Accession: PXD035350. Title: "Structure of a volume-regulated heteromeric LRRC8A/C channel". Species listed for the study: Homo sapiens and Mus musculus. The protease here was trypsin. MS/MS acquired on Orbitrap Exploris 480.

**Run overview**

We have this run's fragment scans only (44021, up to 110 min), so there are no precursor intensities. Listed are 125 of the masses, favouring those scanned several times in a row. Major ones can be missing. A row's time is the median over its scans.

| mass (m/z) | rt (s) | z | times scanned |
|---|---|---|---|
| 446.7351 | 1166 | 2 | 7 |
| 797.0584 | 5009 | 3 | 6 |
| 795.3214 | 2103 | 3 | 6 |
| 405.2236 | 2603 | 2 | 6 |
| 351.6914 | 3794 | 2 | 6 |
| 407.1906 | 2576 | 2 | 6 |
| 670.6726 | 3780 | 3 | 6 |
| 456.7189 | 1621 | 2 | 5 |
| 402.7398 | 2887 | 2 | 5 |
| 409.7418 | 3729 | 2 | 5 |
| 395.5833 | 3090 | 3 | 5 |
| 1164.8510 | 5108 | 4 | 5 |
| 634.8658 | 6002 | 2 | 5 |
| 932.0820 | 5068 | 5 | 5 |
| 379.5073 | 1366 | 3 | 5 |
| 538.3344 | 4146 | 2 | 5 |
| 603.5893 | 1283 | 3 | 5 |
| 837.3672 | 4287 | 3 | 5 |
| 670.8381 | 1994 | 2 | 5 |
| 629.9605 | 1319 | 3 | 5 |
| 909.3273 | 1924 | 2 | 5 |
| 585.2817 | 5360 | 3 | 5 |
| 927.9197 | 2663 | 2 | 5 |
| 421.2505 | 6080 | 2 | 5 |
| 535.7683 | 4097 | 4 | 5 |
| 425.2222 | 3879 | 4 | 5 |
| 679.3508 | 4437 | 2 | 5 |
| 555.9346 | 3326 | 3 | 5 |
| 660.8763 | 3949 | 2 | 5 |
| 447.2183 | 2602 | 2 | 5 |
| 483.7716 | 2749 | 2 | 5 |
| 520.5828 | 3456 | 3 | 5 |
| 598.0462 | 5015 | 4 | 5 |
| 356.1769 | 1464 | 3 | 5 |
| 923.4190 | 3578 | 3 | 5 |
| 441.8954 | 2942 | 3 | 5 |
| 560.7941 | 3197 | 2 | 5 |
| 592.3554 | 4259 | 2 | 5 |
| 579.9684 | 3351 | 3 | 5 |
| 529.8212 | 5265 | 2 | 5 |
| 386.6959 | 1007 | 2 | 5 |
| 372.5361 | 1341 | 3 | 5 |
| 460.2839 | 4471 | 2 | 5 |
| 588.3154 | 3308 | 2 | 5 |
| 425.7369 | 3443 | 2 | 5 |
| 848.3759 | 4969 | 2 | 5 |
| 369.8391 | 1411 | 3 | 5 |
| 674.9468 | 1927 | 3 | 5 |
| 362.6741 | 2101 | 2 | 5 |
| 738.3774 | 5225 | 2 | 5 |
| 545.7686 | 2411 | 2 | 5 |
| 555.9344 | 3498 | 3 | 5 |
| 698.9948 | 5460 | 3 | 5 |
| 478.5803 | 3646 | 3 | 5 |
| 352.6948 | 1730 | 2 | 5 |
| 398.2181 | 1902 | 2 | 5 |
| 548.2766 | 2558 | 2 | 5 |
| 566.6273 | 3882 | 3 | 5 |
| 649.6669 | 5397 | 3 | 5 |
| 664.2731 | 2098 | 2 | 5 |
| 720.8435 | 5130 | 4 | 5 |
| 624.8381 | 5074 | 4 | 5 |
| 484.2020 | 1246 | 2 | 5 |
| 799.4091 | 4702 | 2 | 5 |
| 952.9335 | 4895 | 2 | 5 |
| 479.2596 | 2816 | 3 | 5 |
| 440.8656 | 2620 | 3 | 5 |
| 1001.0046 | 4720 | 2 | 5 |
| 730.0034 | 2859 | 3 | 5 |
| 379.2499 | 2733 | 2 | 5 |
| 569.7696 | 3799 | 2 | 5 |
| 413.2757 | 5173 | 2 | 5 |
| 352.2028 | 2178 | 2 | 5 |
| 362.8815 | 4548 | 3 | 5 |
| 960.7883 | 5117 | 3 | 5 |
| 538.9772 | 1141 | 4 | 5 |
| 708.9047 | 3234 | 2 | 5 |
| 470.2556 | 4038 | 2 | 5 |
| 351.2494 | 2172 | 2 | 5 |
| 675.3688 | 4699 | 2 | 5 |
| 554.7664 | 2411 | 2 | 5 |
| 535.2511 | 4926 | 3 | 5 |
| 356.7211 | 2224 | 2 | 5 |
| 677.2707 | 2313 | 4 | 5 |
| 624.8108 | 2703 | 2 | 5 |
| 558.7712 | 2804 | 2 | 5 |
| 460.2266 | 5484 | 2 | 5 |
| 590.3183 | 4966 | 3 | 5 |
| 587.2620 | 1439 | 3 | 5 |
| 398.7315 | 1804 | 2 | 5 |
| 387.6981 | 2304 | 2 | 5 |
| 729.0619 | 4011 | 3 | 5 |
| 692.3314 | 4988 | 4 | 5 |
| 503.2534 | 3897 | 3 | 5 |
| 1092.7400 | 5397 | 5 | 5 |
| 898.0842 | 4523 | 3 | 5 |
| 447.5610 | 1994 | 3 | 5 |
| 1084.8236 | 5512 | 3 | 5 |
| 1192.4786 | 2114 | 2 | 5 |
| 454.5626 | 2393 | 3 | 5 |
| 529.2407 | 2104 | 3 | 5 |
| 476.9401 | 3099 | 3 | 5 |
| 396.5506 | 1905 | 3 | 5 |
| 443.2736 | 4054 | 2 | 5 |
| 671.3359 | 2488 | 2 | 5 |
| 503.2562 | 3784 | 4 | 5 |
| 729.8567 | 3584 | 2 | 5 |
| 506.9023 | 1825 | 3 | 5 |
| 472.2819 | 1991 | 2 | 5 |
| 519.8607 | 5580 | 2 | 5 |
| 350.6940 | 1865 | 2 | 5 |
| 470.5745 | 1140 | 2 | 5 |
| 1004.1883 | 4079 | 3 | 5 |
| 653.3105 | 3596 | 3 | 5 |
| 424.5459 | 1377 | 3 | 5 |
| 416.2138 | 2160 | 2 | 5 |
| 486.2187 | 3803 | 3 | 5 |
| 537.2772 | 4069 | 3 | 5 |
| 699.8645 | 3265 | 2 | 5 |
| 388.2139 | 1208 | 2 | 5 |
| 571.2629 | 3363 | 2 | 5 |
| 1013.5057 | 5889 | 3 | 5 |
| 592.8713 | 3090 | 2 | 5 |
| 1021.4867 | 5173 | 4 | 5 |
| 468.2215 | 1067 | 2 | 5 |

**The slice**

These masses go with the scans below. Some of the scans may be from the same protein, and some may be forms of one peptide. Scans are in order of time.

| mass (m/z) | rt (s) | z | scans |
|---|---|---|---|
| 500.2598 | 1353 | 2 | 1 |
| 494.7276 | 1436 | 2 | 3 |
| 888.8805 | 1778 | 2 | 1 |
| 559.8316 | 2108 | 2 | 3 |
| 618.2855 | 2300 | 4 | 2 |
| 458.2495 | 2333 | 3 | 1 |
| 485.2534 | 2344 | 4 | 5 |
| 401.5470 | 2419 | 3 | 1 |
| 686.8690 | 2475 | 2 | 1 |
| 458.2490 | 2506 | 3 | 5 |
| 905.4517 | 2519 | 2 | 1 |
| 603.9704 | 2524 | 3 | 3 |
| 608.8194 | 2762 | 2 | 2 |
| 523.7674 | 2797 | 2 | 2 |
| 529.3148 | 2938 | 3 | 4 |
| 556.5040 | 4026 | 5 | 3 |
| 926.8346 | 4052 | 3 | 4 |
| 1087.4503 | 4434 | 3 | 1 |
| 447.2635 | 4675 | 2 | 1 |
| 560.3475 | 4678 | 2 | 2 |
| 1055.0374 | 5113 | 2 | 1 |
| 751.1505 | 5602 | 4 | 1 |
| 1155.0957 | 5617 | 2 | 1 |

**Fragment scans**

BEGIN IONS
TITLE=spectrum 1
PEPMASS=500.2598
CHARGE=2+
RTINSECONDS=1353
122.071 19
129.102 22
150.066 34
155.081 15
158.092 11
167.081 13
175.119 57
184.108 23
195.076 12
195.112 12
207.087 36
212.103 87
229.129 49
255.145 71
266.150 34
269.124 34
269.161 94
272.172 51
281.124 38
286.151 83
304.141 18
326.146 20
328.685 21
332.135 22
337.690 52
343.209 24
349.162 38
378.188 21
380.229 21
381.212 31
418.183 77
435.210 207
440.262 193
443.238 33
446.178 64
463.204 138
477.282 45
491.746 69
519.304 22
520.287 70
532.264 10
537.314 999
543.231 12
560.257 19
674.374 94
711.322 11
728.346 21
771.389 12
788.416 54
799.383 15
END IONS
Best candidate: GGPNHPPAPR
Est. probability: 99%
Fragment matches: 175.119 [y1+ +R], 272.172 [y2+ +P], 343.209 [y3+ +A], 440.262 [y4+ +P], 537.314 [y5+ +P], 269.161 [y5++], 674.374 [y6+ +H], 337.690 [y6++], 788.416 [y7+ +N], 443.238 [y8++ +P], 212.103 [b3+ +GGP], 326.146 [b4+ +N], 463.204 [b5+ +H], 560.257 [b6+ +P], 728.346 [b8+ +PA], 158.092 [y1-NH3+], 255.145 [y2-NH3+], 520.287 [y5-NH3+], 771.389 [y7-NH3+], 446.178 [b5-NH3+], 543.231 [b6-NH3+], 711.322 [b8-NH3+], 184.108 [a3+], 435.210 [a5+], 532.264 [a6+], 491.746 [parent-NH3++], 155.081 [int GP], 195.112 [int PP], 266.150 [int PPA], 269.124 [int GPN], 349.162 [int PNH]

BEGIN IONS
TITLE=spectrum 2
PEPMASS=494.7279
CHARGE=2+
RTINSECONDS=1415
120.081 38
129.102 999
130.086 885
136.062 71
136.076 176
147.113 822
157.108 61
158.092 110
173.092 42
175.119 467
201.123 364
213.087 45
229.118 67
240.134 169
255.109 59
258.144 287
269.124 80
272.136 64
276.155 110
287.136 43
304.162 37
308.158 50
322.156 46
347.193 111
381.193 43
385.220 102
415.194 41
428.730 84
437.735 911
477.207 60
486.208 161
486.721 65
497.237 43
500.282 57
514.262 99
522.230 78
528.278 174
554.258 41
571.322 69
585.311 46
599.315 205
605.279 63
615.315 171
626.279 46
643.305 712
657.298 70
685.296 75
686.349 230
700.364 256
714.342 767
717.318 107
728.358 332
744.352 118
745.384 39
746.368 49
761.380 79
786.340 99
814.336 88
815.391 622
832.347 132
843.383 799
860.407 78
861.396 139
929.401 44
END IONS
Best candidate: RDYSYER
Est. probability: 90%
Fragment matches: 175.119 [y1+ +R], 304.162 [y2+ +E], 554.258 [y4+ +SY], 717.318 [y5+ +Y], 832.347 [y6+ +D], 272.136 [b2+ +RD], 522.230 [b4+ +YS], 685.296 [b5+ +Y], 814.336 [b6+ +E], 157.108 [y1-H2O+], 158.092 [y1-NH3+], 287.136 [y2-NH3+], 255.109 [b2-NH3+], 657.298 [a5+], 786.340 [a6+], 136.076 [imm. Y]

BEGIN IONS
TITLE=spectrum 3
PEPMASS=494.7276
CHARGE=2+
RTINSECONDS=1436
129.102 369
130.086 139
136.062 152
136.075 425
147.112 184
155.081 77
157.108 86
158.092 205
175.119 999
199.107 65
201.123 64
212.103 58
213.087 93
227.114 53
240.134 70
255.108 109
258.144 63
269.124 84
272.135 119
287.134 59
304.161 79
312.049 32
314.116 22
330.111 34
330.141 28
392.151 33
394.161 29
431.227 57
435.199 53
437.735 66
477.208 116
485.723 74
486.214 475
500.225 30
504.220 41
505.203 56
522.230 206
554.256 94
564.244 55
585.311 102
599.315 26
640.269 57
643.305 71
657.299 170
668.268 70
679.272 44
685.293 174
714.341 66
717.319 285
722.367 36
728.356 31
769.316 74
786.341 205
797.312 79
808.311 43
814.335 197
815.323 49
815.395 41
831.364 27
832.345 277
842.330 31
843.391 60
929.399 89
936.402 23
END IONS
The same precursor as scan 2 and at about the same time. Shared peaks include scan 2's b4+, b5+, b6+, y1+, y2+, y4+, y5+ and y6+.
Best candidate: RDYSYER
Est. probability: 99%
Fragment matches: 175.119 [y1+ +R], 304.161 [y2+ +E], 554.256 [y4+ +SY], 717.319 [y5+ +Y], 832.345 [y6+ +D], 272.135 [b2+ +RD], 435.199 [b3+ +Y], 522.230 [b4+ +S], 685.293 [b5+ +Y], 814.335 [b6+ +E], 157.108 [y1-H2O+], 158.092 [y1-NH3+], 287.134 [y2-NH3+], 815.323 [y6-NH3+], 255.108 [b2-NH3+], 504.220 [b4-H2O+], 505.203 [b4-NH3+], 668.268 [b5-NH3+], 797.312 [b6-NH3+], 657.299 [a5+], 786.341 [a6+], 485.723 [parent-H2O++], 486.214 [parent-NH3++], 136.075 [imm. Y]

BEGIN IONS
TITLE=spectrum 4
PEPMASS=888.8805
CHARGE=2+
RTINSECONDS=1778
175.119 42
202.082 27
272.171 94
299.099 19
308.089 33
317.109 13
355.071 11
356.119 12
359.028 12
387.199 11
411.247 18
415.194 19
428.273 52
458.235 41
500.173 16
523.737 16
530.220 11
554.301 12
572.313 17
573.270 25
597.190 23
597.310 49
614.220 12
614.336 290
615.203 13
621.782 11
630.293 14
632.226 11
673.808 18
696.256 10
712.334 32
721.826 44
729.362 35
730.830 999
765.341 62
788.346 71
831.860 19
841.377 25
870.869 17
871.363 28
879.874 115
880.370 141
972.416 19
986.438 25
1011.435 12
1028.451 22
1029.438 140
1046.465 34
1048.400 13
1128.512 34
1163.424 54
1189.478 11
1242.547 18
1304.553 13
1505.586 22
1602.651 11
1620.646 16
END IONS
Best candidate: GGSN[Deamidated]GGSNVGMEDGERPR
Est. probability: 99%
Fragment matches: 175.119 [y1+ +R], 272.171 [y2+ +P], 428.273 [y3+ +R], 614.336 [y5+ +GE], 729.362 [y6+ +D], 1046.465 [y9+ +GME], 523.737 [y9++], 573.270 [y10++ +V], 630.293 [y11++ +N], 673.808 [y12++ +S], 730.830 [y14++ +GG], 788.346 [y15++ +N[Deamidated]], 831.860 [y16++ +S], 202.082 [b3+ +GGS], 317.109 [b4+ +N[Deamidated]], 632.226 [b8+], 1048.400 [b12+], 1163.424 [b13+ +D], 1505.586 [b16+ +GER], 1602.651 [b17+ +P], 411.247 [y3-NH3+], 597.310 [y5-NH3+], 712.334 [y6-NH3+], 841.377 [y7-NH3+], 972.416 [y8-NH3+], 1028.451 [y9-H2O+], 1029.438 [y9-NH3+], 1128.512 [y10-NH3+], 1242.547 [y11-NH3+], 621.782 [y11-NH3++], 721.826 [y14-H2O++], 299.099 [b4-H2O+], 356.119 [b5-H2O+], 500.173 [b7-H2O+], 614.220 [b8-H2O+], 615.203 [b8-NH3+], 879.874 [parent-H2O++], 880.370 [parent-NH3++]

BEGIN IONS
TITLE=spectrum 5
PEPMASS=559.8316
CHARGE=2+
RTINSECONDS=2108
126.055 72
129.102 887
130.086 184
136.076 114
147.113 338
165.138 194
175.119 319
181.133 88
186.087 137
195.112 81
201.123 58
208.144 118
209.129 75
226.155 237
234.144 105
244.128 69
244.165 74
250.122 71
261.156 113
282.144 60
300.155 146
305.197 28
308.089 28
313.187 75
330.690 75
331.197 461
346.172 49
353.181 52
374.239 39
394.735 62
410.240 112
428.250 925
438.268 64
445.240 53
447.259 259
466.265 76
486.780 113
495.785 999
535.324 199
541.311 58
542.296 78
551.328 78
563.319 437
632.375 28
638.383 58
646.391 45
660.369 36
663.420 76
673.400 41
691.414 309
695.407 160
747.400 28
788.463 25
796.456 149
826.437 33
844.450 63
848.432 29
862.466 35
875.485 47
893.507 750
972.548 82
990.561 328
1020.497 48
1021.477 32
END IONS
Best candidate: KPPTGPLPPSK
Est. probability: 99%
Fragment matches: 147.113 [y1+ +K], 234.144 [y2+ +S], 331.197 [y3+ +P], 428.250 [y4+ +P], 638.383 [y6+ +PL], 695.407 [y7+ +G], 796.456 [y8+ +T], 893.507 [y9+ +P], 447.259 [y9++], 990.561 [y10+ +P], 495.785 [y10++], 226.155 [b2+ +KP], 691.414 [b7+], 788.463 [b8+ +P], 394.735 [b8++], 972.548 [b10+ +PS], 486.780 [b10++], 129.102 [y1-H2O+], 130.086 [y1-NH3+], 313.187 [y3-H2O+], 410.240 [y4-H2O+], 208.144 [b2-H2O+], 209.129 [b2-NH3+], 305.197 [b3-H2O+], 673.400 [b7-H2O+], 663.420 [a7+], 195.112 [int PP], 282.144 [int PPS], 353.181 [int PPTG], 466.265 [int PTGPL], 563.319 [int PPTGPL]

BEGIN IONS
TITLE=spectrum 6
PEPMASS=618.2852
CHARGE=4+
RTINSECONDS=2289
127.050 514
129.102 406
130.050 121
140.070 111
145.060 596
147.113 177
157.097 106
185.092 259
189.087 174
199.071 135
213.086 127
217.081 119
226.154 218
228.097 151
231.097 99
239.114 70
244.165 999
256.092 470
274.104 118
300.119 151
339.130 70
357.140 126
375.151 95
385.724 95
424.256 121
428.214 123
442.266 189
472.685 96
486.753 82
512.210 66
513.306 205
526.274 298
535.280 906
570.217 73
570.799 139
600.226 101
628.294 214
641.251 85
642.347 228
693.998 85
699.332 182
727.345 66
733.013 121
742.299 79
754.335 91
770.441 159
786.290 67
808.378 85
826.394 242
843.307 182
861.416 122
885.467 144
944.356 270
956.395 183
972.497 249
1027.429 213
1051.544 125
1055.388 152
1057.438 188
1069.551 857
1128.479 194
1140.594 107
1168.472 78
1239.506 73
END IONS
Best candidate: GSETGSETHESDLAPSDKEAPTPK
Est. probability: 99%
Fragment matches: 147.113 [y1+ +K], 244.165 [y2+ +P], 442.266 [y4+ +PT], 513.306 [y5+ +A], 642.347 [y6+ +E], 770.441 [y7+ +K], 385.724 [y7++], 885.467 [y8+ +D], 972.497 [y9+ +S], 486.753 [y9++], 1069.551 [y10+ +P], 535.280 [y10++], 1140.594 [y11+ +A], 570.799 [y11++], 861.416 [y16++], 699.332 [y20+++], 733.013 [y21+++ +T], 145.060 [b2+ +GS], 274.104 [b3+ +E], 375.151 [b4+ +T], 129.102 [y1-H2O+], 226.154 [y2-H2O+], 424.256 [y4-H2O+], 1051.544 [y10-H2O+], 526.274 [y10-H2O++], 127.050 [b2-H2O+], 256.092 [b3-H2O+], 357.140 [b4-H2O+], 600.226 [b12-H2O++], 157.097 [int PS-CO], 185.092 [int PS], 189.087 [int SE-CO], 199.071 [int SE-H2O], 213.086 [int ET-H2O], 217.081 [int SE], 231.097 [int ET], 239.114 [int TH], 300.119 [int PSD], 428.214 [int PSDK], 628.294 [int PSDKEA]

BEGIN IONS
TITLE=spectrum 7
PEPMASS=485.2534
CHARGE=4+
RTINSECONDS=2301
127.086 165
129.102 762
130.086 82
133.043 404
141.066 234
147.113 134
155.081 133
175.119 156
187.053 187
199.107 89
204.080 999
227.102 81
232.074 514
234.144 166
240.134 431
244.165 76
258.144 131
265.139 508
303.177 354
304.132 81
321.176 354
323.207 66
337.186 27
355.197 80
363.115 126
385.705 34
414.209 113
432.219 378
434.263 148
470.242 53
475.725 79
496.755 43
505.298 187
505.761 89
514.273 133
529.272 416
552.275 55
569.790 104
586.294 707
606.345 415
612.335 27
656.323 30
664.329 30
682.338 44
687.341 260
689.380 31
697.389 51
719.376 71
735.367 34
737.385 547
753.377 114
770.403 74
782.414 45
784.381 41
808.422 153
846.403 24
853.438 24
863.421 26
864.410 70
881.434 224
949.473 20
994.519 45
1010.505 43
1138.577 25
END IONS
Best candidate: KEPPKEETAQLTGPEAGR
Est. probability: 99%
Fragment matches: 175.119 [y1+ +R], 303.177 [y3+ +AG], 432.219 [y4+ +E], 529.272 [y5+ +P], 265.139 [y5++], 586.294 [y6+ +G], 687.341 [y7+ +T], 258.144 [b2+ +KE], 355.197 [b3+ +P], 470.242 [b8++], 1010.505 [b9+ +A], 505.761 [b9++], 1138.577 [b10+ +Q], 569.790 [b10++], 414.209 [y4-H2O+], 782.414 [y8-H2O+], 735.367 [y14-NH3++], 240.134 [b2-H2O+], 337.186 [b3-H2O+], 496.755 [b9-H2O++], 323.207 [int PPK], 656.323 [int PKEETA], 682.338 [int PPKEET]
Apparently also in the isolation window: C[Carbamidomethyl]AMTALSSK [z=2] - 147.113 [y1+], 232.074 [b2+], 234.144 [y2+], 321.176 [y3+], 363.115 [b3+], 434.263 [y4+], 505.298 [y5+], 606.345 [y6+], 737.385 [y7+], 808.422 [y8+]

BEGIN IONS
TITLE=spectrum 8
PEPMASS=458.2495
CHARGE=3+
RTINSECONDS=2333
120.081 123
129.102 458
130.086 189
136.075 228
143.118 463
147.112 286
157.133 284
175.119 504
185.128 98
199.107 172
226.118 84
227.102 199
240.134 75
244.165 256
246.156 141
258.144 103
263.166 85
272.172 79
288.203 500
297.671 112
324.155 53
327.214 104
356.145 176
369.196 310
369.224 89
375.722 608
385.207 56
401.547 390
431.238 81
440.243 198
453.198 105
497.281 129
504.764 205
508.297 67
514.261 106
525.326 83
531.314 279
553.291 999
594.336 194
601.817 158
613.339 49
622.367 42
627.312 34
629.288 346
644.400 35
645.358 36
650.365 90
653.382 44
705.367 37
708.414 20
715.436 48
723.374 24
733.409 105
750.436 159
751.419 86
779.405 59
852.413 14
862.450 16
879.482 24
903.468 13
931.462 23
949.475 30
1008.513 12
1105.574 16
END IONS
Best candidate: GIPPEEPGAPPRR
Est. probability: 99%
Fragment matches: 175.119 [y1+ +R], 525.326 [y4+ +PPR], 263.166 [y4++], 653.382 [y6+ +GA], 750.436 [y7+ +P], 375.722 [y7++], 879.482 [y8+ +E], 440.243 [y8++], 1008.513 [y9+ +E], 504.764 [y9++], 1105.574 [y10+ +P], 553.291 [y10++], 369.196 [y10+++], 601.817 [y11++ +P], 401.547 [y11+++], 508.297 [y4-NH3+], 733.409 [y7-NH3+], 862.450 [y8-NH3+], 431.238 [y8-H2O++], 143.118 [a2+], 226.118 [int PGA], 324.155 [int PPE], 356.145 [int PEE], 453.198 [int PPEE]

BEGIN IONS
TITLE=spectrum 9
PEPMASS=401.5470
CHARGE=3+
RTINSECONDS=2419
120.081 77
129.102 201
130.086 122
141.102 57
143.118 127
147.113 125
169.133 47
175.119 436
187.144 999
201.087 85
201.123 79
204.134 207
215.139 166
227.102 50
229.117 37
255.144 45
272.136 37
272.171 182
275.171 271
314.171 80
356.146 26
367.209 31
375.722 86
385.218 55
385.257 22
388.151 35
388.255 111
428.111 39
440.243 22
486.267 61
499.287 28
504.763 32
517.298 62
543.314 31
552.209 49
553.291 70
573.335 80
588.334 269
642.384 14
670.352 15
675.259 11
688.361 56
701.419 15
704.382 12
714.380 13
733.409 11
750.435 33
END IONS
Compared with scan 8, the neutral mass is about 170.11 Da lighter. The peaks in common include that scan's y1+, y7+, y7++, y8++, y9++ and y10++.
Best candidate: PPEEPGAPPRR
Est. probability: 98%
Fragment matches: 175.119 [y1+ +R], 750.435 [y7+], 375.722 [y7++], 440.243 [y8++ +E], 504.763 [y9++ +E], 553.291 [y10++ +P], 733.409 [y7-NH3+], 367.209 [y7-NH3++]

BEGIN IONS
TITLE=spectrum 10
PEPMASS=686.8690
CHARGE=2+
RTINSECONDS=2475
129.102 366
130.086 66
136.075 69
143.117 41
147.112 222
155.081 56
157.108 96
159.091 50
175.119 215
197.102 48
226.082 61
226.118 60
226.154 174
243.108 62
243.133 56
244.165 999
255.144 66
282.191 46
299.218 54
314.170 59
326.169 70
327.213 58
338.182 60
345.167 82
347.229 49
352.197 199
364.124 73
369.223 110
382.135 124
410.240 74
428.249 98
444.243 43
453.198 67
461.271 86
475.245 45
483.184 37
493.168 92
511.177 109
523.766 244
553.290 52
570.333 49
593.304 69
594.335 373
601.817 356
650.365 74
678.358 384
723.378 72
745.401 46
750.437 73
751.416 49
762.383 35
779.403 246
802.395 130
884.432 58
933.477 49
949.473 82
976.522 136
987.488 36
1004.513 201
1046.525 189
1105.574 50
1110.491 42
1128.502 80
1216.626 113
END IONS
Best candidate: RGIPPEEPGAPPR
Est. probability: 99%
Fragment matches: 175.119 [y1+ +R], 369.223 [y3+ +PP], 594.335 [y6+ +PGA], 723.378 [y7+ +E], 949.473 [y9+ +PE], 1046.525 [y10+ +P], 523.766 [y10++], 1216.626 [y12+ +GI], 327.213 [b3+ +RGI], 650.365 [b6+ +PPE], 779.403 [b7+ +E], 933.477 [b9+ +PG], 1004.513 [b10+ +A], 157.108 [y1-H2O+], 255.144 [y2-NH3+], 352.197 [y3-NH3+], 197.102 [b2-NH3+], 762.383 [b7-NH3+], 987.488 [b10-NH3+], 299.218 [a3+], 976.522 [a10+], 678.358 [parent-NH3++], 226.118 [int PGA], 453.198 [int PPEE]

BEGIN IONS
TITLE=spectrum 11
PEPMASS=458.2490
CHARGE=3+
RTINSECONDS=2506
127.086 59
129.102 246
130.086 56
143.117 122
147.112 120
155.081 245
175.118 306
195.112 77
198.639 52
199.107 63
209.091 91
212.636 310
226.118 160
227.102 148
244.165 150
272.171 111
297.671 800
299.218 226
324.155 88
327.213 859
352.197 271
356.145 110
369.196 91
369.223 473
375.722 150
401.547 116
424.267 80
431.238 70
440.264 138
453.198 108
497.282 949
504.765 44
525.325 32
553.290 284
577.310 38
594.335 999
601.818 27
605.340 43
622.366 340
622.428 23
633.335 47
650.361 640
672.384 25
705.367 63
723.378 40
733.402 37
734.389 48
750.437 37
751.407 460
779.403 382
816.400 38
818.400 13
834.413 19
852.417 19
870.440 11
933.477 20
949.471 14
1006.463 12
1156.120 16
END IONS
Same neutral mass as scan 10, at another charge. The peaks in common include that scan's b6+, b7+, b9+, y1+, y3+, y6+, y7+ and y9+.
Best candidate: RGIPPEEPGAPPR
Est. probability: 99%
Fragment matches: 175.118 [y1+ +R], 272.171 [y2+ +P], 369.223 [y3+ +P], 440.264 [y4+ +A], 497.282 [y5+ +G], 594.335 [y6+ +P], 297.671 [y6++], 723.378 [y7+ +E], 852.417 [y8+ +E], 949.471 [y9+ +P], 327.213 [b3+ +RGI], 424.267 [b4+ +P], 212.636 [b4++], 650.361 [b6+ +PE], 779.403 [b7+ +E], 933.477 [b9+ +PG], 352.197 [y3-NH3+], 577.310 [y6-NH3+], 705.367 [y7-H2O+], 834.413 [y8-H2O+], 633.335 [b6-NH3+], 299.218 [a3+], 622.366 [a6+], 751.407 [a7+], 127.086 [int PG-CO], 155.081 [int PG], 195.112 [int PP], 199.107 [int PE-CO], 209.091 [int PE-H2O], 226.118 [int PGA], 227.102 [int PE], 324.155 [int PPE], 356.145 [int PEE], 453.198 [int PPEE]

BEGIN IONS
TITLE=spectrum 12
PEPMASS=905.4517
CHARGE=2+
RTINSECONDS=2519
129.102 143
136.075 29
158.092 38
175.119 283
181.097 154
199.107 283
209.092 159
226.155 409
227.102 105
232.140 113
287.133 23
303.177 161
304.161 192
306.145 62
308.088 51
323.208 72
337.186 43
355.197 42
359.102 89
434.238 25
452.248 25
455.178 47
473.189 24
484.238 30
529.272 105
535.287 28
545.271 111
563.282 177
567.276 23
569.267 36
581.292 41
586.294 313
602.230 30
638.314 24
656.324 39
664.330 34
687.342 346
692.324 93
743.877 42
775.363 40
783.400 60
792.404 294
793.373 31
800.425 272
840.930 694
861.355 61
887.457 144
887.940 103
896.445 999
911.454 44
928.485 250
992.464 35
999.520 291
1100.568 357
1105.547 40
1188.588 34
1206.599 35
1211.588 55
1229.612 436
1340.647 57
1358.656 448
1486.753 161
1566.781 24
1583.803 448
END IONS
Relative to scan 7, this peptide measures about 128.10 Da lighter. The peaks in common include scan 7's y1+, y3+, y5+, y6+ and y7+. Shifted by that mass: that scan's b3+ to 227.102 (b2+ here).
Best candidate: EPPKEETAQLTGPEAGR
Est. probability: 99%
Fragment matches: 175.119 [y1+ +R], 232.140 [y2+ +G], 303.177 [y3+ +A], 529.272 [y5+ +PE], 586.294 [y6+ +G], 687.342 [y7+ +T], 800.425 [y8+ +L], 928.485 [y9+ +Q], 999.520 [y10+ +A], 1100.568 [y11+ +T], 1229.612 [y12+ +E], 1358.656 [y13+ +E], 1486.753 [y14+ +K], 743.877 [y14++], 1583.803 [y15+ +P], 792.404 [y15++], 840.930 [y16++ +P], 227.102 [b2+ +EP], 452.248 [b4+ +PK], 581.292 [b5+ +E], 158.092 [y1-NH3+], 569.267 [y6-NH3+], 783.400 [y8-NH3+], 911.454 [y9-NH3+], 1340.647 [y13-H2O+], 1566.781 [y15-NH3+], 209.092 [b2-H2O+], 306.145 [b3-H2O+], 434.238 [b4-H2O+], 563.282 [b5-H2O+], 692.324 [b6-H2O+], 793.373 [b7-H2O+], 992.464 [b9-H2O+], 1105.547 [b10-H2O+], 1206.599 [b11-H2O+], 199.107 [a2+], 896.445 [parent-H2O++], 226.155 [int PK], 323.208 [int PPK], 337.186 [int PKE-H2O], 355.197 [int PKE], 484.238 [int PKEE], 656.324 [int PKEETA]

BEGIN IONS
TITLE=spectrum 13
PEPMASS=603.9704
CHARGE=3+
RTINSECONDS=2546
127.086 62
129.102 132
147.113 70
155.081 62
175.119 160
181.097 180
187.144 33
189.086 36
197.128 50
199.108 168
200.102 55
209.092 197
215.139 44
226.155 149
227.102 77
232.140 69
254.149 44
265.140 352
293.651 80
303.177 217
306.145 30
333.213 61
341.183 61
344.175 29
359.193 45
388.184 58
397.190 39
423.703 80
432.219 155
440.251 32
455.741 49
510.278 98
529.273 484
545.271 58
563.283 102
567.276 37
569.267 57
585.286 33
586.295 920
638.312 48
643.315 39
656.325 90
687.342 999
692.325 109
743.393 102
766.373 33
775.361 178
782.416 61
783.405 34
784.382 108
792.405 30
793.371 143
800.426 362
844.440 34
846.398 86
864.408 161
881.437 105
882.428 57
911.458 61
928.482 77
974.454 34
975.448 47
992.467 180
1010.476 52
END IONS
The same neutral mass as scan 12, in a different charge state and at about the same time. The peaks in common include scan 12's y2+, y3+, y5+, y6+, y7+, y8+, y9+ and y15++.
Best candidate: EPPKEETAQLTGPEAGR
Est. probability: 99%
Fragment matches: 175.119 [y1+ +R], 232.140 [y2+ +G], 303.177 [y3+ +A], 432.219 [y4+ +E], 529.273 [y5+ +P], 265.140 [y5++], 586.295 [y6+ +G], 293.651 [y6++], 687.342 [y7+ +T], 344.175 [y7++], 800.426 [y8+ +L], 928.482 [y9+ +Q], 792.405 [y15++], 227.102 [b2+ +EP], 882.428 [b8+], 1010.476 [b9+ +Q], 569.267 [y6-NH3+], 782.416 [y8-H2O+], 783.405 [y8-NH3+], 911.458 [y9-NH3+], 455.741 [y9-H2O++], 209.092 [b2-H2O+], 306.145 [b3-H2O+], 563.283 [b5-H2O+], 692.325 [b6-H2O+], 793.371 [b7-H2O+], 397.190 [b7-H2O++], 864.408 [b8-H2O+], 992.467 [b9-H2O+], 199.108 [a2+], 127.086 [int GP-CO], 155.081 [int GP], 187.144 [int LT-CO], 197.128 [int LT-H2O], 200.102 [int AQ], 215.139 [int LT], 226.155 [int PK], 585.286 [int PKEET], 656.325 [int PKEETA]

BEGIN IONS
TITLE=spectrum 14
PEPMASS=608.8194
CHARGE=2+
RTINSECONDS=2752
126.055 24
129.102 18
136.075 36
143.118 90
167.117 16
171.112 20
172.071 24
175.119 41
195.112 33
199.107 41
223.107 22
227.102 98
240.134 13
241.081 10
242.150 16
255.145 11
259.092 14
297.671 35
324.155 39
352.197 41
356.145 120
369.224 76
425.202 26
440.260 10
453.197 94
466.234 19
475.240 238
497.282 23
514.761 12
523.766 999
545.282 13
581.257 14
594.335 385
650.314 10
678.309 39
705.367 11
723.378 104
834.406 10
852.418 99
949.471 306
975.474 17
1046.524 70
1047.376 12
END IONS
Compared with scan 10, this peptide measures about 156.10 Da lighter. The peaks in common include that scan's y1+, y3+, y6+, y7+, y9+, y10+ and y10++. Shifted by that mass: scan 10's b3+ to 171.112 (b2+ here).
Best candidate: GIPPEEPGAPPR
Est. probability: 99%
Fragment matches: 175.119 [y1+ +R], 369.224 [y3+ +PP], 440.260 [y4+ +A], 497.282 [y5+ +G], 594.335 [y6+ +P], 297.671 [y6++], 723.378 [y7+ +E], 852.418 [y8+ +E], 949.471 [y9+ +P], 475.240 [y9++], 1046.524 [y10+ +P], 523.766 [y10++], 171.112 [b2+ +GI], 255.145 [y2-NH3+], 352.197 [y3-NH3+], 705.367 [y7-H2O+], 834.406 [y8-H2O+], 466.234 [y9-H2O++], 514.761 [y10-H2O++], 143.118 [a2+], 167.117 [int PP-CO], 195.112 [int PP], 199.107 [int PE-CO], 227.102 [int PE], 241.081 [int EE-H2O], 259.092 [int EE], 324.155 [int PPE], 356.145 [int PEE], 453.197 [int PPEE], 581.257 [int PEEPGA]

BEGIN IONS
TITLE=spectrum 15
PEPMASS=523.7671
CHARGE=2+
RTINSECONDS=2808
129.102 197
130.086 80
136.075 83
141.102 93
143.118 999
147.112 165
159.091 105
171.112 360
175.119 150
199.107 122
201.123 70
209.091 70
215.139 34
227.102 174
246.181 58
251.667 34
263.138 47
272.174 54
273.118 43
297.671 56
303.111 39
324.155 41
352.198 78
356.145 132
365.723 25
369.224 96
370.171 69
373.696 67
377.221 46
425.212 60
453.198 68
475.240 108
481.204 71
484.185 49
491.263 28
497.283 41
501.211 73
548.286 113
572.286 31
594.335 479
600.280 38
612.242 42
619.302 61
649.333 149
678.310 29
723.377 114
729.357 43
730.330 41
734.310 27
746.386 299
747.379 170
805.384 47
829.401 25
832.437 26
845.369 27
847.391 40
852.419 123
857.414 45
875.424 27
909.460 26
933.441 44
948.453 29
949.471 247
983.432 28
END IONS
Compared with scan 9, the neutral mass is about 156.10 Da lighter. Shared peaks include scan 9's y1+. Shifted by that mass, divided by the ion's charge: that scan's y7+ to 594.335 (y6+ here), y7++ to 297.671 (y6++ here), y10++ to 475.240 (y9++ here).
Best candidate: PPEEPGAPPR
Est. probability: 99%
Fragment matches: 175.119 [y1+ +R], 272.174 [y2+ +P], 369.224 [y3+ +P], 497.283 [y5+ +GA], 594.335 [y6+ +P], 297.671 [y6++], 723.377 [y7+ +E], 852.419 [y8+ +E], 949.471 [y9+ +P], 475.240 [y9++], 324.155 [b3+ +PPE], 453.198 [b4+ +E], 678.310 [b7+ +PGA], 352.198 [y3-NH3+], 356.145 [int PEE]

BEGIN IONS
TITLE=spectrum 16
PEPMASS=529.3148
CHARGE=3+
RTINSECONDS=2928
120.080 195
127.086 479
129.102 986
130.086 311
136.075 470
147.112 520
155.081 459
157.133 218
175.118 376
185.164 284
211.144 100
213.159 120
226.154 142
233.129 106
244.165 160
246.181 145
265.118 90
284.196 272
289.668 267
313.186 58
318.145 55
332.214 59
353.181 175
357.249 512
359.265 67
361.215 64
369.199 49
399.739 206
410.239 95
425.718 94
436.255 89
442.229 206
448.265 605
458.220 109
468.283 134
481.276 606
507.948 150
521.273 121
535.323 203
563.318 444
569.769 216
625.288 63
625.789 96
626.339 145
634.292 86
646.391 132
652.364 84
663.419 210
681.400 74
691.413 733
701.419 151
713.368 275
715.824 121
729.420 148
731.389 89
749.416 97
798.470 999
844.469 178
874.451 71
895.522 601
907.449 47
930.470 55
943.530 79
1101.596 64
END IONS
Against scan 5, the neutral mass is about 467.27 Da heavier. Shared peaks include scan 5's b2+, b7+ and y1+. Moved by the same mass, divided by the ion's charge: scan 5's y2+ to 701.419 (y6+ here), y3+ to 798.470 (y7+ here), y4+ to 895.522 (y8+ here), y10++ to 729.420 (y14++ here).
Best candidate: KPPTGPLPPSKEPLK
Est. probability: 99%
Fragment matches: 147.112 [y1+ +K], 357.249 [y3+ +PL], 701.419 [y6+ +SKE], 798.470 [y7+ +P], 399.739 [y7++], 895.522 [y8+ +P], 448.265 [y8++], 729.420 [y14++], 226.154 [b2+ +KP], 481.276 [b5+ +PTG], 289.668 [b6++ +P], 691.413 [b7+ +L], 129.102 [y1-H2O+], 130.086 [y1-NH3+], 468.283 [y4-H2O+], 663.419 [a7+], 211.144 [int PL], 313.186 [int PSK], 353.181 [int PPTG], 410.239 [int PPSK], 442.229 [int PSKE], 563.318 [int PPTGPL], 652.364 [int PSKEPL]
Apparently also in the isolation window: GPYESGSGHSSGLGHR [z=3] - 155.081 [b2+], 175.118 [y1+], 318.145 [b3+], 369.199 [y3+], 626.339 [y6+], 713.368 [y7+], 907.449 [y9+]

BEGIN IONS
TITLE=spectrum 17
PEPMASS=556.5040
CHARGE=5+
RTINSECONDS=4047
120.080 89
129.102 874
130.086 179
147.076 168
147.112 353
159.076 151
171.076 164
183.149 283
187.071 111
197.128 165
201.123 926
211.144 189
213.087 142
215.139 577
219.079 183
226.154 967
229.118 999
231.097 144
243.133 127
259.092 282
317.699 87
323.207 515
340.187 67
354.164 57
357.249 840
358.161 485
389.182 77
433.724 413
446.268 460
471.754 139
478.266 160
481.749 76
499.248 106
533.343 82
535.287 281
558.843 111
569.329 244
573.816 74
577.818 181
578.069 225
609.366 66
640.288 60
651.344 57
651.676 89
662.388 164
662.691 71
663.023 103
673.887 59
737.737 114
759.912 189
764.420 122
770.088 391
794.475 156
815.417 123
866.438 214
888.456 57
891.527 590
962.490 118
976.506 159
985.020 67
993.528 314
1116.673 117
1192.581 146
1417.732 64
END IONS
Best candidate: VEELPPKPLEQGDETPKPPKPDPLK
Est. probability: 99%
Fragment matches: 147.112 [y1+ +K], 357.249 [y3+ +PL], 569.329 [y5+ +PD], 794.475 [y7+ +PK], 891.527 [y8+ +P], 446.268 [y8++], 1116.673 [y10+ +PK], 558.843 [y10++], 609.366 [y11++ +T], 673.887 [y12++ +E], 759.912 [y14++ +GD], 888.456 [y16++ +EQ], 993.528 [y18++ +PL], 662.691 [y18+++], 737.737 [y20+++ +PK], 770.088 [y21+++ +P], 229.118 [b2+ +VE], 358.161 [b3+ +E], 129.102 [y1-H2O+], 130.086 [y1-NH3+], 985.020 [y18-NH3++], 201.123 [a2+], 183.149 [int LP-CO], 211.144 [int LP], 213.087 [int PD], 215.139 [int EL-CO], 226.154 [int PK], 231.097 [int ET], 243.133 [int EL], 259.092 [int EE], 323.207 [int PPK], 340.187 [int ELP], 533.343 [int PPKPL], 535.287 [int PPKPD], 640.288 [int PLEQGD], 662.388 [int PPKPLE], 663.023 [y18+++ 13C]

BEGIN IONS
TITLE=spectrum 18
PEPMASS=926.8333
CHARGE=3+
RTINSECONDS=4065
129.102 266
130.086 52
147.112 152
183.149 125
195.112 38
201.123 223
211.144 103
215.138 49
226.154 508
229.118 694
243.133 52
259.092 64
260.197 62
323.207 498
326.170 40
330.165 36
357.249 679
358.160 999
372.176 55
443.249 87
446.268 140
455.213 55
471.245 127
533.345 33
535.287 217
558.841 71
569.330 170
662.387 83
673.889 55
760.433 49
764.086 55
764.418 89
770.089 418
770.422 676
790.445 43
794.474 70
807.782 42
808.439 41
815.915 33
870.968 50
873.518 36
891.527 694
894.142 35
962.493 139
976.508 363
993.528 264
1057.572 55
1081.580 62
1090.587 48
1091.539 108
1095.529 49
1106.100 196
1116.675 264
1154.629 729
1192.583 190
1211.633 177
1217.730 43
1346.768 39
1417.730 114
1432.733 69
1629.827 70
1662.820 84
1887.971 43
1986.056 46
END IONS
The same neutral mass as scan 17, at another charge and at about the same time. Recurring here: scan 17's y5+, y7+, y8+, y8++, y10+, y10++, y12++ and y18++.
Best candidate: VEELPPKPLEQGDETPKPPKPDPLK
Est. probability: 99%
Fragment matches: 147.112 [y1+ +K], 260.197 [y2+ +L], 357.249 [y3+ +P], 569.330 [y5+ +PD], 794.474 [y7+ +PK], 891.527 [y8+ +P], 446.268 [y8++], 1116.675 [y10+ +PK], 558.841 [y10++], 1217.730 [y11+ +T], 1346.768 [y12+ +E], 673.889 [y12++], 1986.056 [y18+], 993.528 [y18++], 1057.572 [y19++ +K], 1106.100 [y20++ +P], 1154.629 [y21++ +P], 807.782 [y22+++ +L], 229.118 [b2+ +VE], 358.160 [b3+ +E], 471.245 [b4+ +L], 1432.733 [b13+], 1662.820 [b15+ +ET], 1887.971 [b17+ +PK], 1211.633 [b22++], 129.102 [y1-H2O+], 130.086 [y1-NH3+], 873.518 [y8-H2O+], 201.123 [a2+], 330.165 [a3+], 443.249 [a4+], 183.149 [int LP-CO], 195.112 [int PP], 211.144 [int LP], 215.138 [int EL-CO], 226.154 [int PK], 243.133 [int EL], 259.092 [int EE], 323.207 [int PPK], 326.170 [int DPL], 372.176 [int EEL], 533.345 [int PPKPL], 535.287 [int PPKPD], 662.387 [int PPKPLE]

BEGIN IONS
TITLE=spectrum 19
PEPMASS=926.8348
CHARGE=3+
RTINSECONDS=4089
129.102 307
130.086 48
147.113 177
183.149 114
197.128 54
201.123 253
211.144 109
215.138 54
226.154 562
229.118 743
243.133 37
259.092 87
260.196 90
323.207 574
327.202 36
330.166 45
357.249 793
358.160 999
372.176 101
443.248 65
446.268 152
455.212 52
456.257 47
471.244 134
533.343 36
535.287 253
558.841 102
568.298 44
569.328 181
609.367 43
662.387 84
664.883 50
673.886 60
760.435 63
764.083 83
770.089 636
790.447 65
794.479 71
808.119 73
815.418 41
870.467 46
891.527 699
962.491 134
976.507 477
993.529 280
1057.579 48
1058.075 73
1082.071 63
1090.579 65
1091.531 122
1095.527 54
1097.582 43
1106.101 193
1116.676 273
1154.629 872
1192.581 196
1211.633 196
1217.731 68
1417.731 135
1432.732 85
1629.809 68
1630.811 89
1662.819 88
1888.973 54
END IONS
The same neutral mass as scan 17, at another charge. Shared peaks include that scan's y7+, y8+, y8++, y10+, y10++, y11++, y12++ and y18++.
Best candidate: VEELPPKPLEQGDETPKPPKPDPLK
Est. probability: 99%
Fragment matches: 147.113 [y1+ +K], 260.196 [y2+ +L], 357.249 [y3+ +P], 569.328 [y5+ +PD], 794.479 [y7+ +PK], 891.527 [y8+ +P], 446.268 [y8++], 1116.676 [y10+ +PK], 558.841 [y10++], 1217.731 [y11+ +T], 609.367 [y11++], 673.886 [y12++ +E], 993.529 [y18++], 1057.579 [y19++ +K], 1106.101 [y20++ +P], 1154.629 [y21++ +P], 229.118 [b2+ +VE], 358.160 [b3+ +E], 471.244 [b4+ +L], 568.298 [b5+ +P], 1432.732 [b13+], 1662.819 [b15+ +ET], 1211.633 [b22++], 129.102 [y1-H2O+], 130.086 [y1-NH3+], 664.883 [y12-H2O++], 1097.582 [y20-NH3++], 201.123 [a2+], 330.166 [a3+], 443.248 [a4+], 183.149 [int LP-CO], 211.144 [int LP], 215.138 [int EL-CO], 226.154 [int PK], 243.133 [int EL], 259.092 [int EE], 323.207 [int PPK], 327.202 [int TPK], 372.176 [int EEL], 533.343 [int PPKPL], 535.287 [int PPKPD], 662.387 [int PPKPLE], 1058.075 [y19++ 13C]

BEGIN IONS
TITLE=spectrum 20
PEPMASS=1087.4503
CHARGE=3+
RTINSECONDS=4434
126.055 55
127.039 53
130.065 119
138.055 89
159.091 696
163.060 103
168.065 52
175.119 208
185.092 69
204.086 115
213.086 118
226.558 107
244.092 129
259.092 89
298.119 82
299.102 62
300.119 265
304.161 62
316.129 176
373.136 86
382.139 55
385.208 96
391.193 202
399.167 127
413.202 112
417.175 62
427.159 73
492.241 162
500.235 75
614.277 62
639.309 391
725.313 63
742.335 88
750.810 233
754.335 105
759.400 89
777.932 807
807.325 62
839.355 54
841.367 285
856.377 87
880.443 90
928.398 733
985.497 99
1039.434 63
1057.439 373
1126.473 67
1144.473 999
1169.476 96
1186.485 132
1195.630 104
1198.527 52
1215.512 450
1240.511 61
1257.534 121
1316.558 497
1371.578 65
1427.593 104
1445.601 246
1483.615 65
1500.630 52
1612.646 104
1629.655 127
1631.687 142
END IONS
Best candidate: SPDLSNQNSDQANEEWETASESSDFTSER
Est. probability: 99%
Fragment matches: 175.119 [y1+ +R], 304.161 [y2+ +E], 391.193 [y3+ +S], 492.241 [y4+ +T], 639.309 [y5+ +F], 754.335 [y6+ +D], 841.367 [y7+ +S], 928.398 [y8+ +S], 1057.439 [y9+ +E], 1144.473 [y10+ +S], 1215.512 [y11+ +A], 1316.558 [y12+ +T], 1445.601 [y13+ +E], 1631.687 [y14+ +W], 185.092 [b2+ +SP], 300.119 [b3+ +D], 413.202 [b4+ +L], 500.235 [b5+ +S], 614.277 [b6+ +N], 742.335 [b7+ +Q], 856.377 [b8+ +N], 1186.485 [b11+ +SDQ], 1257.534 [b12+ +A], 1371.578 [b13+ +N], 1500.630 [b14+ +E], 1629.655 [b15+ +E], 1039.434 [y9-H2O+], 1126.473 [y10-H2O+], 1427.593 [y13-H2O+], 725.313 [b7-NH3+], 839.355 [b8-NH3+], 1169.476 [b11-NH3+], 1240.511 [b12-NH3+], 1612.646 [b15-NH3+], 385.208 [a4+], 213.086 [int PD], 244.092 [int DQ], 259.092 [int EE], 298.119 [int EW-H2O], 316.129 [int EW], 373.136 [int NEE], 399.167 [int WET-H2O], 417.175 [int WET], 159.091 [imm. W]

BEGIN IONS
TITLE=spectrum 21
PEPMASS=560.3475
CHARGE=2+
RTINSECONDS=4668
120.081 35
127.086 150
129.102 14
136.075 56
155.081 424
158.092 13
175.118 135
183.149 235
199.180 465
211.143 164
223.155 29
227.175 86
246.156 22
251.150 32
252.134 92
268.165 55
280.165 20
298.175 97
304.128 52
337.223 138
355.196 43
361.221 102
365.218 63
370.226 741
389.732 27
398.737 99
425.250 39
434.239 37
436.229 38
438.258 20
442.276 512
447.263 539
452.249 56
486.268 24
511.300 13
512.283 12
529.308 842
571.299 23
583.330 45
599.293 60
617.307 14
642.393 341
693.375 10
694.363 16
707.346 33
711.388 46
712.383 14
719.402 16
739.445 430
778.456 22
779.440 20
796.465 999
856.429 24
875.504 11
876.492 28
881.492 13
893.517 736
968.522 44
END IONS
Best candidate: LIPGPLSPVAR
Est. probability: 99%
Fragment matches: 175.118 [y1+ +R], 246.156 [y2+ +A], 442.276 [y4+ +PV], 529.308 [y5+ +S], 642.393 [y6+ +L], 739.445 [y7+ +P], 370.226 [y7++], 796.465 [y8+ +G], 398.737 [y8++], 893.517 [y9+ +P], 447.263 [y9++], 227.175 [b2+ +LI], 158.092 [y1-NH3+], 425.250 [y4-NH3+], 511.300 [y5-H2O+], 512.283 [y5-NH3+], 361.221 [y7-H2O++], 778.456 [y8-H2O+], 779.440 [y8-NH3+], 389.732 [y8-H2O++], 875.504 [y9-H2O+], 876.492 [y9-NH3+], 438.258 [y9-H2O++], 199.180 [a2+], 127.086 [int PG-CO], 155.081 [int PG], 183.149 [int IP-CO], 211.143 [int IP], 252.134 [int PGP], 268.165 [int IPG], 280.165 [int PLS-H2O], 298.175 [int PLS], 355.196 [int GPLS], 365.218 [int IPGP], 452.249 [int PGPLS]
Apparently also in the isolation window: HIANYISGIQTIGHR [z=3] - 251.150 [b2+], 436.229 [b4+], 583.330 [y5+], 599.293 [b5+], 711.388 [y6+], 856.429 [b8+], 881.492 [y8+], 968.522 [y9+]

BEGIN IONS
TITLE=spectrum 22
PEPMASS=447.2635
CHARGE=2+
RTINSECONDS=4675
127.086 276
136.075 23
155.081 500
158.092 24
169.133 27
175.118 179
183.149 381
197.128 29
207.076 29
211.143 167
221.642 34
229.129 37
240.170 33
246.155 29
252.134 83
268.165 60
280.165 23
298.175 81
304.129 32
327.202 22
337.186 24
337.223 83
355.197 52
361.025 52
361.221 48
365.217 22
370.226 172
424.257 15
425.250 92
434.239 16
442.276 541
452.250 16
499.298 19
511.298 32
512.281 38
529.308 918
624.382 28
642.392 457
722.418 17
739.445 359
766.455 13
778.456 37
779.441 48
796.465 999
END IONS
Relative to scan 21, the neutral mass is about 226.17 Da lighter. Recurring here: that scan's y1+, y2+, y4+, y5+, y6+, y7+, y7++ and y8+.
Best candidate: PGPLSPVAR
Est. probability: 99%
Fragment matches: 175.118 [y1+ +R], 246.155 [y2+ +A], 442.276 [y4+ +PV], 221.642 [y4++], 529.308 [y5+ +S], 642.392 [y6+ +L], 739.445 [y7+ +P], 370.226 [y7++], 796.465 [y8+ +G], 155.081 [b2+ +PG], 252.134 [b3+ +P], 365.217 [b4+ +L], 452.250 [b5+ +S], 158.092 [y1-NH3+], 229.129 [y2-NH3+], 425.250 [y4-NH3+], 511.298 [y5-H2O+], 512.281 [y5-NH3+], 624.382 [y6-H2O+], 722.418 [y7-NH3+], 361.221 [y7-H2O++], 778.456 [y8-H2O+], 779.441 [y8-NH3+], 434.239 [b5-H2O+], 127.086 [a2+], 337.223 [a4+], 424.257 [a5+], 169.133 [int PV-CO], 183.149 [int PL-CO], 197.128 [int PV], 211.143 [int PL], 268.165 [int GPL], 280.165 [int PLS-H2O], 298.175 [int PLS], 355.197 [int GPLS]

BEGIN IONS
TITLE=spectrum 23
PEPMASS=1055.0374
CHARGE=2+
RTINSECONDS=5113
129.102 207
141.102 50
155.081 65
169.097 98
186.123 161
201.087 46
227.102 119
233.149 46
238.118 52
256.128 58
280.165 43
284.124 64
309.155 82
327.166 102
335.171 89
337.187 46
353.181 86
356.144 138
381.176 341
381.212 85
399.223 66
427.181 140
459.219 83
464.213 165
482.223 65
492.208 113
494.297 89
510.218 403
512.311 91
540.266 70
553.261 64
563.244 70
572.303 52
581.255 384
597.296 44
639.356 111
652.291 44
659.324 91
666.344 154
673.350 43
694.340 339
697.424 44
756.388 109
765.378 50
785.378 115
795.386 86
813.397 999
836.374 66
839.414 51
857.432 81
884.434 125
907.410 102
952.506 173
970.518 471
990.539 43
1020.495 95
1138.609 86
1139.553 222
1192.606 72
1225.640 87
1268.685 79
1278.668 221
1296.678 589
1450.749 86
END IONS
Best candidate: GSEGKPSLTLPASAPGPEEALT
Est. probability: 90%
Fragment matches: 233.149 [y2+ +LT], 659.324 [y6+], 813.397 [y8+ +PG], 884.434 [y9+ +A], 1139.553 [y12+ +PAS], 459.219 [b5+], 756.388 [b8+ +PSL], 857.432 [b9+ +T], 970.518 [b10+ +L], 1138.609 [b12+ +PA], 1225.640 [b13+ +S], 1296.678 [b14+ +A], 1450.749 [b16+ +PG], 795.386 [y8-H2O+], 952.506 [b10-H2O+], 1278.668 [b14-H2O+], 1268.685 [a14+], 141.102 [int PA-CO], 155.081 [int PG], 169.097 [int PA], 186.123 [int GK], 201.087 [int EA], 227.102 [int PE], 238.118 [int PAS-H2O], 256.128 [int PAS], 284.124 [int GPE], 327.166 [int PASA], 356.144 [int PEE], 381.176 [int PGPE], 399.223 [int PSLT], 427.181 [int PEEA], 510.218 [int PGPEE], 512.311 [int PSLTL], 540.266 [int PEEAL], 581.255 [int PGPEEA]

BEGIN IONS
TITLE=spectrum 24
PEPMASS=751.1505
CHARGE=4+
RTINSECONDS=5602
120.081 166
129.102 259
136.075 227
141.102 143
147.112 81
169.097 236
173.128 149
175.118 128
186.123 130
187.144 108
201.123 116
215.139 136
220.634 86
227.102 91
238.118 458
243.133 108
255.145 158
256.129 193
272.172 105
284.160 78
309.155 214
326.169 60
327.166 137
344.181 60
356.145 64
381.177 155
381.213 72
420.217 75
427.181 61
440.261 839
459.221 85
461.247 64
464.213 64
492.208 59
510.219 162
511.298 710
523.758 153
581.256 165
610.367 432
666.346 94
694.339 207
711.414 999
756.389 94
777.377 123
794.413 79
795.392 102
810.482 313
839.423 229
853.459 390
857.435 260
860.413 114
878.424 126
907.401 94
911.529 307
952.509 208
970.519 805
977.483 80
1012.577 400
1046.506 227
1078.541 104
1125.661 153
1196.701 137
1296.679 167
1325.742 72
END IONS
Relative to scan 23, the neutral mass is about 892.51 Da heavier. Recurring here: that scan's b5+, b8+, b9+, b10+ and b14+. Moved by the same mass: that scan's y2+ to 1125.661 (y11+ here).
Best candidate: GSEGKPSLTLPASAPGPEEALTTVTVAPAPR
Est. probability: 99%
Fragment matches: 175.118 [y1+ +R], 272.172 [y2+ +P], 440.261 [y4+ +PA], 220.634 [y4++], 511.298 [y5+ +A], 610.367 [y6+ +V], 711.414 [y7+ +T], 810.482 [y8+ +V], 911.529 [y9+ +T], 1012.577 [y10+ +T], 1125.661 [y11+ +L], 1196.701 [y12+ +A], 1325.742 [y13+ +E], 853.459 [y17++], 459.221 [b5+], 756.389 [b8+ +PSL], 857.435 [b9+ +T], 970.519 [b10+ +L], 1296.679 [b14+], 255.145 [y2-NH3+], 839.423 [b9-H2O+], 420.217 [b9-H2O++], 952.509 [b10-H2O+], 141.102 [int PA-CO], 169.097 [int PA], 173.128 [int SL-CO], 186.123 [int GK], 187.144 [int LT-CO], 201.123 [int SL], 215.139 [int LT], 227.102 [int PE], 238.118 [int PAS-H2O], 256.129 [int PAS], 327.166 [int PASA], 356.145 [int PEE], 381.177 [int PGPE], 427.181 [int PEEA], 510.219 [int PGPEE], 581.256 [int PGPEEA]

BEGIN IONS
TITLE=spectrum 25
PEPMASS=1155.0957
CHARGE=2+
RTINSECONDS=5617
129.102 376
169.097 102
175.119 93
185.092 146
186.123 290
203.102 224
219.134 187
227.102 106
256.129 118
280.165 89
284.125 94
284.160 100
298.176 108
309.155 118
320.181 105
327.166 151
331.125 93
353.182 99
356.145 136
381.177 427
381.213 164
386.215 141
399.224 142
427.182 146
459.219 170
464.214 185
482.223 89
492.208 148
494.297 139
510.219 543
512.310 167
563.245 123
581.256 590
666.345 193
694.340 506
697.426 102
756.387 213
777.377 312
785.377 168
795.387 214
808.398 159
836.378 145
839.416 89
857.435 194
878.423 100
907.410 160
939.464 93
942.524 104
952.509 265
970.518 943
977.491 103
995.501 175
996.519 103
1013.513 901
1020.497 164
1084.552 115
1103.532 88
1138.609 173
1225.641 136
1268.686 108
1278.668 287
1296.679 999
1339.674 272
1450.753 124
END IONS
Relative to scan 23, the neutral mass is about 200.12 Da heavier. Recurring here: scan 23's b5+, b8+, b9+, b10+, b12+, b13+, b14+ and b16+. Moved by the same mass: scan 23's y8+ to 1013.513 (y10+ here), y9+ to 1084.552 (y11+ here), y12+ to 1339.674 (y14+ here).
Best candidate: GSEGKPSLTLPASAPGPEEALTTV
Est. probability: 90%
Fragment matches: 219.134 [y2+ +TV], 320.181 [y3+ +T], 1013.513 [y10+], 1084.552 [y11+ +A], 1339.674 [y14+ +PAS], 331.125 [b4+], 459.219 [b5+ +K], 756.387 [b8+ +PSL], 857.435 [b9+ +T], 970.518 [b10+ +L], 1138.609 [b12+ +PA], 1225.641 [b13+ +S], 1296.679 [b14+ +A], 1450.753 [b16+ +PG], 995.501 [b21++], 952.509 [b10-H2O+], 1278.668 [b14-H2O+], 942.524 [a10+], 1268.686 [a14+], 256.129 [int PAS], 280.165 [int PSL-H2O], 284.125 [int GPE], 298.176 [int PSL], 327.166 [int PASA], 356.145 [int PEE], 381.177 [int PGPE], 399.224 [int PSLT], 427.182 [int PEEA], 510.219 [int PGPEE], 512.310 [int PSLTL], 581.256 [int PGPEEA]

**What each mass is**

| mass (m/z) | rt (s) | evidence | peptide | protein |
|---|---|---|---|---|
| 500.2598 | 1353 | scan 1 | GGPNHPPAPR | PRRC2A |
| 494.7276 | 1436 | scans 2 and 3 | RDYSYER | PRRC2A |
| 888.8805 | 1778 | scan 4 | GGSN[Deamidated]GGSNVGMEDGERPR | PRRC2A |
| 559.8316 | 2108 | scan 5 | KPPTGPLPPSK | PRRC2A |
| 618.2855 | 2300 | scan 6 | GSETGSETHESDLAPSDKEAPTPK | PRRC2A |
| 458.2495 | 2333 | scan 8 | GIPPEEPGAPPRR | PRRC2A |
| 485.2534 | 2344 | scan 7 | KEPPKEETAQLTGPEAGR | PRRC2A |
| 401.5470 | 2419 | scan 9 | PPEEPGAPPRR | PRRC2A |
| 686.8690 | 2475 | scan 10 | RGIPPEEPGAPPR | PRRC2A |
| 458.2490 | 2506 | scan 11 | RGIPPEEPGAPPR | PRRC2A |
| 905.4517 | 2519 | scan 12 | EPPKEETAQLTGPEAGR | PRRC2A |
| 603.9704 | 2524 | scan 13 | EPPKEETAQLTGPEAGR | PRRC2A |
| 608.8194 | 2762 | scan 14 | GIPPEEPGAPPR | PRRC2A |
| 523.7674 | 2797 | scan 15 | PPEEPGAPPR | PRRC2A |
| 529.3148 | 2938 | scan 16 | KPPTGPLPPSKEPLK | PRRC2A |
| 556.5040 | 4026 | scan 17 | VEELPPKPLEQGDETPKPPKPDPLK | PRRC2A |
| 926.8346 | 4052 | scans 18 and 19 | VEELPPKPLEQGDETPKPPKPDPLK | PRRC2A |
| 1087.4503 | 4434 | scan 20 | SPDLSNQNSDQANEEWETASESSDFTSER | PRRC2A |
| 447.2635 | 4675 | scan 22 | PGPLSPVAR | PRRC2A |
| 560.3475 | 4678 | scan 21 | LIPGPLSPVAR | PRRC2A |
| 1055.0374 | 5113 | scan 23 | GSEGKPSLTLPASAPGPEEALT | PRRC2A |
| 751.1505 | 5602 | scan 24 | GSEGKPSLTLPASAPGPEEALTTVTVAPAPR | PRRC2A |
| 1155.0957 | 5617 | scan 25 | GSEGKPSLTLPASAPGPEEALTTV | PRRC2A |

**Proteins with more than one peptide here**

- Scans 1, 2, 3, 4, 5, 6, 7, 8, 9, 10, 11, 12, 13, 14, 15, 16, 17, 18, 19, 20, 21, 22, 23, 24 and 25: 20 peptides of Protein PRRC2A (PRRC2A, P48634). These scans cover residues 883-900, 935-948, 961-985, 1011-1017, 1071-1080, 1105-1128, 1196-1210, 1213-1241, 1270-1300 and 1306-1334 of its 2157 residues.